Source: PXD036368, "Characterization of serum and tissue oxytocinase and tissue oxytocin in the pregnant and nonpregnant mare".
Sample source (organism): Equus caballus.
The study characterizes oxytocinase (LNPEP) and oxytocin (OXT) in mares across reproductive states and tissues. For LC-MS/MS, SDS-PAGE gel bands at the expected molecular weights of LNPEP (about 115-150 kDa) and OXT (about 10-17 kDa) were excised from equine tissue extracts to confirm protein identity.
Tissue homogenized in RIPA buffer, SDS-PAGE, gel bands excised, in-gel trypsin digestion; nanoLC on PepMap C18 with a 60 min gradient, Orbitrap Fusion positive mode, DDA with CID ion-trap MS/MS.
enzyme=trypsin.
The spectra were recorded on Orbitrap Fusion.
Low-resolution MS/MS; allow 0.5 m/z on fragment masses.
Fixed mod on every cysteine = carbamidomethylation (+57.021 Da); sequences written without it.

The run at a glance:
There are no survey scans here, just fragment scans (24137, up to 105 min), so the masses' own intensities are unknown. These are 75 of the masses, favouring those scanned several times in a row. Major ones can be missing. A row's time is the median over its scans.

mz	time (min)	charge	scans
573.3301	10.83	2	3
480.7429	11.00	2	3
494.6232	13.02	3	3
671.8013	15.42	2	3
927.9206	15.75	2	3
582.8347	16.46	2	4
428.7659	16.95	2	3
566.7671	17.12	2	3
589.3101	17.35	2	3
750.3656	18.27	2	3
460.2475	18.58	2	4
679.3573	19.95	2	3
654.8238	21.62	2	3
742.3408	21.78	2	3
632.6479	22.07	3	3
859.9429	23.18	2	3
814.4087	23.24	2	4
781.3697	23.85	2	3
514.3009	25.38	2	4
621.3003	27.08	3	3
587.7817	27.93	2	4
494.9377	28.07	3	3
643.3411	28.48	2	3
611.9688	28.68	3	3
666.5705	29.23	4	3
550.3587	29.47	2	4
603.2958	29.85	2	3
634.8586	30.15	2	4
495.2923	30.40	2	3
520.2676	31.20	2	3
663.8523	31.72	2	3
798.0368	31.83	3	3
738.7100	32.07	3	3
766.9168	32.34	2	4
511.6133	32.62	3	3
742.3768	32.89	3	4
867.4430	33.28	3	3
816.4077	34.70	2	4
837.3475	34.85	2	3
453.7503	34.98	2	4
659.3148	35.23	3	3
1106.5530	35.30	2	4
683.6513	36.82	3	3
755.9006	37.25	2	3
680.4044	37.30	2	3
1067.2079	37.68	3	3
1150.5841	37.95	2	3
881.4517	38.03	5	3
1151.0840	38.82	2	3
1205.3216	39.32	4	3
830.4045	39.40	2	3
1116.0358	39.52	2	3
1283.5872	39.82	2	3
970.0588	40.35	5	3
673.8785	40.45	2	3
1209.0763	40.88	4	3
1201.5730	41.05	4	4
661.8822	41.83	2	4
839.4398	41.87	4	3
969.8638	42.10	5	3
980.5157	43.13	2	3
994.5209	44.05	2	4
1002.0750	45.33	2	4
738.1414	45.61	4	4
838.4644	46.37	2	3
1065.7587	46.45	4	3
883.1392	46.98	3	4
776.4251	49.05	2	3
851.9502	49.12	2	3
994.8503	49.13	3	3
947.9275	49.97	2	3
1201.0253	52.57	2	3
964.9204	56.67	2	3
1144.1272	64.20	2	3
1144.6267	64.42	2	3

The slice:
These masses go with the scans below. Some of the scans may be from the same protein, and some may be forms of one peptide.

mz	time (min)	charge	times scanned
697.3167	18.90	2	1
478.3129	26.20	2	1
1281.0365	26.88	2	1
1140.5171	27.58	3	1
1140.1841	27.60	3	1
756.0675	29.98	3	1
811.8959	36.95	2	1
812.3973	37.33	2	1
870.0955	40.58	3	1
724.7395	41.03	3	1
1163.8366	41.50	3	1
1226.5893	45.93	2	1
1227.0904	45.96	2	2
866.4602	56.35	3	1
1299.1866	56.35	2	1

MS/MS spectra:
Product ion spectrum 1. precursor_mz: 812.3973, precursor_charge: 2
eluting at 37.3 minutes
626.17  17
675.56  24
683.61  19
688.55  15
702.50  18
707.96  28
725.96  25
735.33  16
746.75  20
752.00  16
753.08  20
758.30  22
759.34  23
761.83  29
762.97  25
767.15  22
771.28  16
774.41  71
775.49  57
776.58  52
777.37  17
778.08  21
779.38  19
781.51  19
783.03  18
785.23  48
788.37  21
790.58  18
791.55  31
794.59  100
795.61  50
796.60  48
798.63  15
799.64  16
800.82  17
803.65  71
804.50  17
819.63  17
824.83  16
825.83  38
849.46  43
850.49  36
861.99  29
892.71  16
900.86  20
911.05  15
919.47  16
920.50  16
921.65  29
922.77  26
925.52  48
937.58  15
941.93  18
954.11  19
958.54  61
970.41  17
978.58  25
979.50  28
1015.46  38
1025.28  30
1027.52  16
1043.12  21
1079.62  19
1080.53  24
Matched peaks:
774.41 → y7
921.65 → y8
978.58 → y9
1079.62 → y10
702.50 → b7
849.46 → b8
Best match: DVSELTGFPQM(ox)LGGR picked at isotope +1
Confidence: very weak
From: Bifunctional purine biosynthesis protein ATIC (ATIC, F7C555), if the peptide is right

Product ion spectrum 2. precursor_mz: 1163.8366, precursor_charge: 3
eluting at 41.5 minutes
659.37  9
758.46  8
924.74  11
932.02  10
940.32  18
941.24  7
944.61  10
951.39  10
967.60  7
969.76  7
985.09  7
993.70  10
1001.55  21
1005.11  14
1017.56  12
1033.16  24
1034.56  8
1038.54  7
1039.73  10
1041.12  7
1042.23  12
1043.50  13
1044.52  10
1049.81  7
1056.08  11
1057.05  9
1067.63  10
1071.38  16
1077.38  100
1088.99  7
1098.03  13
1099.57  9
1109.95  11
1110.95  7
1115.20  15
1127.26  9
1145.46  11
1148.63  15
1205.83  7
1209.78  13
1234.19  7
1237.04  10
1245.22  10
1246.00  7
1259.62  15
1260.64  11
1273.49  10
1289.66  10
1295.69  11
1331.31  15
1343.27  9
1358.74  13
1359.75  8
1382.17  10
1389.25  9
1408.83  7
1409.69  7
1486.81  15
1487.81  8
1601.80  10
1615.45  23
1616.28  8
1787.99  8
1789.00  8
Matched peaks:
944.61 → y9
1001.55 → y10
1148.63 → y11
1295.69 → y12
1408.83 → y13
951.39 → y17++
1237.04 → y22++
1615.45 → y29++
1077.38 → y29+++
1017.56 → b9
1098.03 → b19++
1245.22 → b21++
1273.49 → b22++
1088.99 → b19-H2O++
Best match: LFPDSLDQTDM(ox)HGDSEYNIM(ox)FGPDICGPGTK
Confidence: strong
From: Calreticulin (A0A9L0RBQ7)

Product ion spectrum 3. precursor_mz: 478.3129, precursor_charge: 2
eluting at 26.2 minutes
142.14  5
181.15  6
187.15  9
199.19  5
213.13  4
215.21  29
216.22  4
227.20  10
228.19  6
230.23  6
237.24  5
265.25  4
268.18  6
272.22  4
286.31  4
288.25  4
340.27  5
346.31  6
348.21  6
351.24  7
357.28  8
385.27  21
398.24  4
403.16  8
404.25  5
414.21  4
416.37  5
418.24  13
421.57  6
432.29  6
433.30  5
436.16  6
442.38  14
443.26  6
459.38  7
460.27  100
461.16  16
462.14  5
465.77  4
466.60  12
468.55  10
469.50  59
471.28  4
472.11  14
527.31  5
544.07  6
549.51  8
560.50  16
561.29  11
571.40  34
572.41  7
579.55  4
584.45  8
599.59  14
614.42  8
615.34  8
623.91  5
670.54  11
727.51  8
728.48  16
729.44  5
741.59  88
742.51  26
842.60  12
Matched peaks:
571.40 → y5
670.54 → y6
741.59 → y7
842.60 → y8
215.21 → b2
385.27 → b4
268.18 → b3-H2O
187.15 → a2
357.28 → a4
469.50 → p-H2O++
572.41 → y5 iso1
742.51 → y7 iso1
Best match: ITAVPTLLK
Confidence: moderate
From: Thioredoxin domain-containing protein 17 (TXNDC17, A0A9L0RY71), if the peptide is right

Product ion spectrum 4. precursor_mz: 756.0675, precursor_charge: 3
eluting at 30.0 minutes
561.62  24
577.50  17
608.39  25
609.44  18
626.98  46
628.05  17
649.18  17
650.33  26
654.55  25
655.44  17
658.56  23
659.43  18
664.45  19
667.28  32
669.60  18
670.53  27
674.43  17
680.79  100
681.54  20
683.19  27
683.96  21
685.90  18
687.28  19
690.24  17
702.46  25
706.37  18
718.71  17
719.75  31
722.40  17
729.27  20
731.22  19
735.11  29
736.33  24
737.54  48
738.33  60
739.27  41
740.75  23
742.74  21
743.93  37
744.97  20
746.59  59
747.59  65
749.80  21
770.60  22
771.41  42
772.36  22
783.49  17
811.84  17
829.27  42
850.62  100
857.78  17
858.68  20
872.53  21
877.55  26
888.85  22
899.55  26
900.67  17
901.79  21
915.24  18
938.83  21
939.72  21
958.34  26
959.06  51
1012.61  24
Matched peaks:
608.39 → y6
771.41 → y7
899.55 → y8
1012.61 → y9
577.50 → b11++
626.98 → b12++
829.27 → b15++
747.59 → y14++ or b14++
772.36 → y7 iso1
900.67 → y8 iso1
Best match: YSALHAKPDGLVLQYGTAGFR picked at isotope +2
Confidence: moderate
From: Phosphoacetylglucosamine mutase (PGM3, A0A9L0T763), if the peptide is right

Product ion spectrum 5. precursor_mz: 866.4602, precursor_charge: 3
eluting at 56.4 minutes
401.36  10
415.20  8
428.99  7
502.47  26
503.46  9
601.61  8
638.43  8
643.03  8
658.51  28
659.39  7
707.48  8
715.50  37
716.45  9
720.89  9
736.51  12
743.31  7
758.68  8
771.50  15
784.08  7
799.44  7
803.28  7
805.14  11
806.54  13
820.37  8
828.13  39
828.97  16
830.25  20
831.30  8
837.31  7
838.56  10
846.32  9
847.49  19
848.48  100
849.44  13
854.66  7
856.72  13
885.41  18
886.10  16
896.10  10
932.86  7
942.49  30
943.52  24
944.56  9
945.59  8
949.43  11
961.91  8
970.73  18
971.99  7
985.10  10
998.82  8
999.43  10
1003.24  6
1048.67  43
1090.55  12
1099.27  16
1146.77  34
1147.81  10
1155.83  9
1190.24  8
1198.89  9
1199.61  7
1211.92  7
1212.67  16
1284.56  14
Matched peaks:
401.36 → y3
502.47 → y4
601.61 → y5
658.51 → y6
715.50 → y7
1284.56 → b13
643.03 → b13++
771.50 → b15++
828.13 → b16++
885.41 → b17++
970.73 → b19++
999.43 → b20++
1048.67 → b21++
1099.27 → b22++
1155.83 → b23++
638.43 → b7-H2O
838.56 → b9-H2O
1146.77 → b23-H2O++
503.46 → y4 iso1
659.39 → y6 iso1
716.45 → y7 iso1
Best match: TVGSPDVTVEEAVEQIDIGGVTLLR
Confidence: very strong
From: Bifunctional purine biosynthesis protein ATIC (ATIC, F7C555)

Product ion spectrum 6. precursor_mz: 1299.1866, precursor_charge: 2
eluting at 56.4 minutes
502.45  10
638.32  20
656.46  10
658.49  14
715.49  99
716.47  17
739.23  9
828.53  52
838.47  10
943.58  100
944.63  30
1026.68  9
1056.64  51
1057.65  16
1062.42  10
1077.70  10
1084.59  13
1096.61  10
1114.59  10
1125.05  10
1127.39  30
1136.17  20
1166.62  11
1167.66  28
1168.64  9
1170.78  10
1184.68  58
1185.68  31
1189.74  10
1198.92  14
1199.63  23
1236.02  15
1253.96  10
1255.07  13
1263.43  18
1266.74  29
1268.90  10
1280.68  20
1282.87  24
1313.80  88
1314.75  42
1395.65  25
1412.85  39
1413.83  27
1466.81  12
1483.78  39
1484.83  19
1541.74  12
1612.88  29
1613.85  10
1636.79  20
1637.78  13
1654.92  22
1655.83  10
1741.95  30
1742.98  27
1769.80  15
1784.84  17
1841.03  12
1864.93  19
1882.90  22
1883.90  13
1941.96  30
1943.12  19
The same neutral mass as scan 5, in a different charge state and at about the same time. The peaks in common include that scan's y4, y6 and y7.
Matched peaks:
502.45 → y4
658.49 → y6
715.49 → y7
828.53 → y8
943.58 → y9
1056.64 → y10
1184.68 → y11
1313.80 → y12
1412.85 → y13
1483.78 → y14
1612.88 → y15
1741.95 → y16
1841.03 → y17
1941.96 → y18
1127.39 → y21++
1170.78 → y22++
656.46 → b7
1114.59 → b11
1541.74 → b15
1654.92 → b16
1769.80 → b17
1882.90 → b18
1166.62 → y11-H2O
1466.81 → y14-NH3
638.32 → b7-H2O
838.47 → b9-H2O
1096.61 → b11-H2O
1266.74 → b13-H2O
1395.65 → b14-H2O
1636.79 → b16-H2O
1864.93 → b18-H2O
1167.66 → y11-NH3 or b12-H2O
716.47 → y7 iso1
944.63 → y9 iso1
1057.65 → y10 iso1
1314.75 → y12 iso1
1413.83 → y13 iso1
1484.83 → y14 iso1
1613.85 → y15 iso1
1655.83 → b16 iso1
1742.98 → y16 iso1
1883.90 → b18 iso1
1943.12 → y18 iso1
Best match: TVGSPDVTVEEAVEQIDIGGVTLLR
Confidence: very strong
From: Bifunctional purine biosynthesis protein ATIC (ATIC, F7C555)

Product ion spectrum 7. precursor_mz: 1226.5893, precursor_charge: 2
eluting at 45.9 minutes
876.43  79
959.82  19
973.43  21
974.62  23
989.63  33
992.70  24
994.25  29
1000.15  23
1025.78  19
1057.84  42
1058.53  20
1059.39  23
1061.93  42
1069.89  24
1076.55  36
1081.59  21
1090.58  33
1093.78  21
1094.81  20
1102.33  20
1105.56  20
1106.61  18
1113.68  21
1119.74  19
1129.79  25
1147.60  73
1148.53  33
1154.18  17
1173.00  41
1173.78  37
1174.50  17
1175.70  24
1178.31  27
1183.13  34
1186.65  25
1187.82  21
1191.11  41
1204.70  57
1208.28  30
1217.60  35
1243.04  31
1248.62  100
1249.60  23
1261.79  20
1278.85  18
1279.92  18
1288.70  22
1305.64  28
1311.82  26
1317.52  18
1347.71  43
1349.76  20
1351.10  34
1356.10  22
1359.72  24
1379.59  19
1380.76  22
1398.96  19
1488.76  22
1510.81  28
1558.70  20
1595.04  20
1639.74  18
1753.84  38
Matched peaks:
876.43 → y8
989.63 → y9
1090.58 → y10
1147.60 → y11
1248.62 → y12
1347.71 → y13
1510.81 → y14
1753.84 → y16
1191.11 → y22++
1105.56 → b10
1204.70 → b11
1305.64 → b12
1186.65 → b11-H2O
1288.70 → b12-NH3
1217.60 → p-H2O++
1106.61 → b10 iso1
1148.53 → y11 iso1
1187.82 → b11-H2O iso1
1249.60 → y12 iso1
Best match: AEISNAIDQYVTGTIGEDEDLAK
Confidence: strong
From: Bifunctional purine biosynthesis protein ATIC (ATIC, F7C555)

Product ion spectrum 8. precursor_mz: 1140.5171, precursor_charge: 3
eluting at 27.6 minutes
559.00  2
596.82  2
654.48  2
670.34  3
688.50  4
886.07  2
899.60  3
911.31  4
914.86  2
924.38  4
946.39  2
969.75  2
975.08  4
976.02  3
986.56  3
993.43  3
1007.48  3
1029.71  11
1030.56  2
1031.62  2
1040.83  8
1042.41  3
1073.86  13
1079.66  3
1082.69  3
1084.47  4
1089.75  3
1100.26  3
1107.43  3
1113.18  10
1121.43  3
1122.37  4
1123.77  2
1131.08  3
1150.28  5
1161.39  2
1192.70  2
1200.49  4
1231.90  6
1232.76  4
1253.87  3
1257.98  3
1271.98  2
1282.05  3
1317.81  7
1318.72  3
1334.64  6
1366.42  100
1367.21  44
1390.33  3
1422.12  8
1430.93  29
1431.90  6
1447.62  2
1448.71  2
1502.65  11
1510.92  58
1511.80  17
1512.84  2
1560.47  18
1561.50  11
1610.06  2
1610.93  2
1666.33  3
Matched peaks:
1192.70 → y10
886.07 → y15++
1029.71 → y18++
1150.28 → y21++
1317.81 → y24++
1366.42 → y25++
1430.93 → y26++
1510.92 → y27++
1560.47 → y28++
1073.86 → y29+++
688.50 → b6
670.34 → b6-H2O
Best match: VTVVCEPGDYAAVSAEM(ox)QTSDSQDTSLETRR picked at isotope +1
Confidence: moderate
Competing matches: VTVVCEPGDYAAVSAEM(ox)Q(deam)TSDSQDTSLETRR - very weak
Either deamidation, or the instrument picked a heavier isotope.
From: Bifunctional purine biosynthesis protein ATIC (ATIC, F7C555)

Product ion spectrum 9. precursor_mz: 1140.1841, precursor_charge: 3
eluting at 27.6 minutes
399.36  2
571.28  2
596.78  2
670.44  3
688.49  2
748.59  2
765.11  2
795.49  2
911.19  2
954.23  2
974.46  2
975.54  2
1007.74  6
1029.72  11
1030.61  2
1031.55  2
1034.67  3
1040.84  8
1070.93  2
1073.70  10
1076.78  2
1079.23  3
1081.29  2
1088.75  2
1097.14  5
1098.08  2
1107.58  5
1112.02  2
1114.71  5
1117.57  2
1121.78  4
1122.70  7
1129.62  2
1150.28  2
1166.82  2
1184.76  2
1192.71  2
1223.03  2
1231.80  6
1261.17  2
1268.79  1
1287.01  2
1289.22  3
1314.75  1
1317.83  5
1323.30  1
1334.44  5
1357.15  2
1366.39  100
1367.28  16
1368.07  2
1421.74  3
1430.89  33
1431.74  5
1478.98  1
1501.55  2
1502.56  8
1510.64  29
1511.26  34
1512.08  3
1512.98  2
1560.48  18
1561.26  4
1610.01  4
Matched peaks:
1192.71 → y10
1029.72 → y18++
1079.23 → y19++
1114.71 → y20++
1150.28 → y21++
1231.80 → y22++
1289.22 → y23++
1317.83 → y24++
1366.39 → y25++
911.19 → y25+++
1430.89 → y26++
1510.64 → y27++
1007.74 → y27+++
1560.48 → y28++
1040.84 → y28+++
1610.01 → y29++
1073.70 → y29+++
688.49 → b6
670.44 → b6-H2O
Best match: VTVVCEPGDYAAVSAEM(ox)QTSDSQDTSLETRR
Confidence: strong
From: Bifunctional purine biosynthesis protein ATIC (ATIC, F7C555)

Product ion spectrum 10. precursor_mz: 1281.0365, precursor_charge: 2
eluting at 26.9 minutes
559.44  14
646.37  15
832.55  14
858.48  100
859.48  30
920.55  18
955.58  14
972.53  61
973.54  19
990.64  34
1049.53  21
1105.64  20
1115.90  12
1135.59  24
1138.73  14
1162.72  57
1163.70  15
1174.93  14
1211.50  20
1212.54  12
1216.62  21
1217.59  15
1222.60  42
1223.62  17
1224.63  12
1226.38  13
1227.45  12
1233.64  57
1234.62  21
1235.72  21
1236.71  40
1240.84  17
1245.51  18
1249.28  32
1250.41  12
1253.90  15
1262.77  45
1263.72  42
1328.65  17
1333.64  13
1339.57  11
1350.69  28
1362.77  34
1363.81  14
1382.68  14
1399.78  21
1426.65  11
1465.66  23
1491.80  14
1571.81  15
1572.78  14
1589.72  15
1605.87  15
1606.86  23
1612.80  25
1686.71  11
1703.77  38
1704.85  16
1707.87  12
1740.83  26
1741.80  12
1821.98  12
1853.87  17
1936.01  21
Matched peaks:
646.37 → y5
858.48 → y7
972.53 → y8
1135.59 → y9
1222.60 → y10
1350.69 → y11
1465.66 → y12
1612.80 → y13
1740.83 → y14
1853.87 → y15
1138.73 → y18++
1211.50 → b10
1339.57 → b11
1426.65 → b12
1589.72 → b13
1703.77 → b14
955.58 → y8-NH3
1333.64 → y11-NH3
1686.71 → b14-NH3
859.48 → y7 iso1
973.54 → y8 iso1
1212.54 → b10 iso1
1223.62 → y10 iso1
1704.85 → b14 iso1
1741.80 → y14 iso1
Best match: NGNYCVLQM(ox)DQSYNPDENEVR
Confidence: very strong
From: Bifunctional purine biosynthesis protein ATIC (ATIC, F7C555)

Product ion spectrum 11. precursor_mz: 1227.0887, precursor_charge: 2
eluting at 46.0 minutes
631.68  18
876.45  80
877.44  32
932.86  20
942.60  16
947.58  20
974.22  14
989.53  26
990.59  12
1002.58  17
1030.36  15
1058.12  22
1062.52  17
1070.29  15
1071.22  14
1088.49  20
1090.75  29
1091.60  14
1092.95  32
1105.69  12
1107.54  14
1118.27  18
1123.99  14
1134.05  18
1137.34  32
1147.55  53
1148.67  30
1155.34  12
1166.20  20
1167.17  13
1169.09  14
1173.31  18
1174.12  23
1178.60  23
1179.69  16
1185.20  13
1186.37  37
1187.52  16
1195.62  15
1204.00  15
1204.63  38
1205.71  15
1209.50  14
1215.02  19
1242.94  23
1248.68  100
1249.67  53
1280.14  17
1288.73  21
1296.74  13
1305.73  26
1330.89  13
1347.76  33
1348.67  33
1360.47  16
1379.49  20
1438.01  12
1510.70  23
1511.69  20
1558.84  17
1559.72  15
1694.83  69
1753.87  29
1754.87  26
Matched peaks:
876.45 → y8
989.53 → y9
1147.55 → y11
1248.68 → y12
1347.76 → y13
1510.70 → y14
1753.87 → y16
1070.29 → y20++
942.60 → b9
1105.69 → b10
1204.63 → b11
1305.73 → b12
1088.49 → b10-NH3
1288.73 → b12-NH3
1558.84 → b15-H2O
877.44 → y8 iso1
990.59 → y9 iso1
1148.67 → y11 iso1
1205.71 → b11 iso1
1249.67 → y12 iso1
1348.67 → y13 iso1
1511.69 → y14 iso1
1559.72 → b15-H2O iso1
1754.87 → y16 iso1
Best match: AEISNAIDQYVTGTIGEDEDLAK picked at isotope +1
Confidence: strong
From: Bifunctional purine biosynthesis protein ATIC (ATIC, F7C555)

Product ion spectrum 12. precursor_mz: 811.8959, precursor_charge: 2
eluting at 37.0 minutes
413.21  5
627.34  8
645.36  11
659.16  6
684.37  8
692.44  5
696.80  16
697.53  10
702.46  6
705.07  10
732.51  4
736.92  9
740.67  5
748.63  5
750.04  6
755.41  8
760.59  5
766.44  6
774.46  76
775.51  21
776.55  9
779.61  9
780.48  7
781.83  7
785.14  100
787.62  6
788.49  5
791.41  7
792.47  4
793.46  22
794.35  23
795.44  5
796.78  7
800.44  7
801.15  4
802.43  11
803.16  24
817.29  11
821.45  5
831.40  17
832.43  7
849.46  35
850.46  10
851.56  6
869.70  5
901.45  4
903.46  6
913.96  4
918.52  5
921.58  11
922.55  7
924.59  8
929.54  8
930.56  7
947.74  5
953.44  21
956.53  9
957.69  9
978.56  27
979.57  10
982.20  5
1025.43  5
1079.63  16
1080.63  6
Matched peaks:
774.46 → y7
921.58 → y8
978.56 → y9
1079.63 → y10
705.07 → y13++
645.36 → b6
702.46 → b7
849.46 → b8
413.21 → b4-H2O
627.34 → b6-H2O
684.37 → b7-H2O
831.40 → b8-H2O
821.45 → a8
918.52 → a9
803.16 → p-H2O++
775.51 → y7 iso1
832.43 → b8-H2O iso1
850.46 → b8 iso1
922.55 → y8 iso1
979.57 → y9 iso1
1080.63 → y10 iso1
Best match: DVSELTGFPQM(ox)LGGR
Confidence: strong
From: Bifunctional purine biosynthesis protein ATIC (ATIC, F7C555)

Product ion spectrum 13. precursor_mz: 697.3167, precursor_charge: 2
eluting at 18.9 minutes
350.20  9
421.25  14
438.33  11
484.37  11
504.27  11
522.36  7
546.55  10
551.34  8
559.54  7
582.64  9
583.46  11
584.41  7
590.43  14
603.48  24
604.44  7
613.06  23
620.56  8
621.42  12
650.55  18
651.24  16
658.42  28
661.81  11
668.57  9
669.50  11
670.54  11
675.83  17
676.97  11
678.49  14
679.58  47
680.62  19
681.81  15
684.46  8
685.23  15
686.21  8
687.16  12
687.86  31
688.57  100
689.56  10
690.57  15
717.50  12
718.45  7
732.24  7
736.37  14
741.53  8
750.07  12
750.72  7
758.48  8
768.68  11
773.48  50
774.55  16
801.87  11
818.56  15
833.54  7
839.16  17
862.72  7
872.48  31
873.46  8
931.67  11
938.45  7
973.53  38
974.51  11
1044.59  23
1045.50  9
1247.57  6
Matched peaks:
438.33 → y3
658.42 → y5
773.48 → y6
872.48 → y7
973.53 → y8
1044.59 → y9
350.20 → b3
421.25 → b4
522.36 → b5
621.42 → b6
736.37 → b7
1247.57 → b11
583.46 → y4-H2O
504.27 → b5-H2O
938.45 → b9-H2O
688.57 → p-H2O++
774.55 → y6 iso1
873.46 → y7 iso1
974.51 → y8 iso1
1045.50 → y9 iso1
Best match: YGEATVDGYYQK
Confidence: very strong
From: Phosphoacetylglucosamine mutase (PGM3, A0A9L0T763)

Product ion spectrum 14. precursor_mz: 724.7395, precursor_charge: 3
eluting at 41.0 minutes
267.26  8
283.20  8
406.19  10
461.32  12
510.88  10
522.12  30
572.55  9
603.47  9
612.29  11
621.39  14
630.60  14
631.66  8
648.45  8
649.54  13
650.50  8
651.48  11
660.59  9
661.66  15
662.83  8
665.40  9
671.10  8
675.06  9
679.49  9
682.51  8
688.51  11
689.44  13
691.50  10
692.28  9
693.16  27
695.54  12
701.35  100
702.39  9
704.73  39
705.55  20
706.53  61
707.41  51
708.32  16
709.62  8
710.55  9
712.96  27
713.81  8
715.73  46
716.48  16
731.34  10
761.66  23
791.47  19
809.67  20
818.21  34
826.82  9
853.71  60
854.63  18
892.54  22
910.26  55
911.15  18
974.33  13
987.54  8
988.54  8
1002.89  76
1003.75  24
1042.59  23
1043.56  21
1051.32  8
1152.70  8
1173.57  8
Matched peaks:
522.12 → y4
621.39 → y5
791.47 → y7
892.54 → y8
612.29 → y11++
661.66 → y12++
704.73 → y13++
761.66 → y14++
818.21 → y15++
853.71 → y16++
910.26 → y17++
974.33 → y18++
1002.89 → y19++
1051.32 → y20++
701.35 → y20+++
651.48 → b7
1152.70 → b12
691.50 → b14++
682.51 → b14-H2O++
Best match: APGQLALLSVSDKTGLVEFAR
Confidence: very strong
From: Bifunctional purine biosynthesis protein ATIC (ATIC, F7C555)

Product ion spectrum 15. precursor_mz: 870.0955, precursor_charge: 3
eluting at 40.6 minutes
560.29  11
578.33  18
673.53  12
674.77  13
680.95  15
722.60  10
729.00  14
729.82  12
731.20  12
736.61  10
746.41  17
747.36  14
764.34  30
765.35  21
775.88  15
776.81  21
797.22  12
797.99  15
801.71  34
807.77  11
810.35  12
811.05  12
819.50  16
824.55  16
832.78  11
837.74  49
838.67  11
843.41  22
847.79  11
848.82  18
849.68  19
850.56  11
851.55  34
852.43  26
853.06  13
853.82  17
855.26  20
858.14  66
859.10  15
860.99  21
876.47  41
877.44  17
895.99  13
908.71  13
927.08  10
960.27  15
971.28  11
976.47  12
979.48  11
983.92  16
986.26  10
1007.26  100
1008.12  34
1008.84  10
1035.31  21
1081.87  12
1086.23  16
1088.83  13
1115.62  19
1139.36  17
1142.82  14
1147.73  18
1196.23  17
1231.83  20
Matched peaks:
819.50 → y7
876.47 → y8
1147.73 → y11
680.95 → b12++
960.27 → b18++
1196.23 → b22++
1231.83 → b23++
801.71 → b15-H2O++
858.14 → b16-H2O++
Best match: RAEISNAIDQYVTGTIGEDEDLAK
Confidence: very strong
From: Bifunctional purine biosynthesis protein ATIC (ATIC, F7C555)

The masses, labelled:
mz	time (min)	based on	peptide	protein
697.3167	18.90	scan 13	YGEATVDGYYQK	PGM3
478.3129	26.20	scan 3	ITAVPTLLK (uncertain)	TXNDC17, if the peptide is right
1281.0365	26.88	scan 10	NGNYCVLQM(ox)DQSYNPDENEVR	ATIC
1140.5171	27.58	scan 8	VTVVCEPGDYAAVSAEM(ox)QTSDSQDTSLETRR picked at isotope +1 (uncertain)	ATIC
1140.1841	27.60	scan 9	VTVVCEPGDYAAVSAEM(ox)QTSDSQDTSLETRR	ATIC
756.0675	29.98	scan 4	YSALHAKPDGLVLQYGTAGFR picked at isotope +2 (uncertain)	PGM3, if the peptide is right
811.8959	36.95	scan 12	DVSELTGFPQM(ox)LGGR	ATIC
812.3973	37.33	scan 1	DVSELTGFPQM(ox)LGGR picked at isotope +1 (only a guess)	ATIC, if the peptide is right
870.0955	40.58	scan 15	RAEISNAIDQYVTGTIGEDEDLAK	ATIC
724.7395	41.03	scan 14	APGQLALLSVSDKTGLVEFAR	ATIC
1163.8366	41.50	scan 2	LFPDSLDQTDM(ox)HGDSEYNIM(ox)FGPDICGPGTK	Calreticulin (A0A9L0RBQ7)
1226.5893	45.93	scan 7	AEISNAIDQYVTGTIGEDEDLAK	ATIC
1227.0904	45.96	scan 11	AEISNAIDQYVTGTIGEDEDLAK picked at isotope +1	ATIC
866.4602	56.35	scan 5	TVGSPDVTVEEAVEQIDIGGVTLLR	ATIC
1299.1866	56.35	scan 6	TVGSPDVTVEEAVEQIDIGGVTLLR	ATIC

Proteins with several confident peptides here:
- Scans 5, 6, 7, 8, 9, 10, 11, 12, 14 and 15: 7 peptides of Bifunctional purine biosynthesis protein ATIC (ATIC, F7C555). These scans cover residues 2-22, 50-64, 109-133, 142-172, 359-379 and 484-507 of its 618 residues. Scan 1 may belong here too.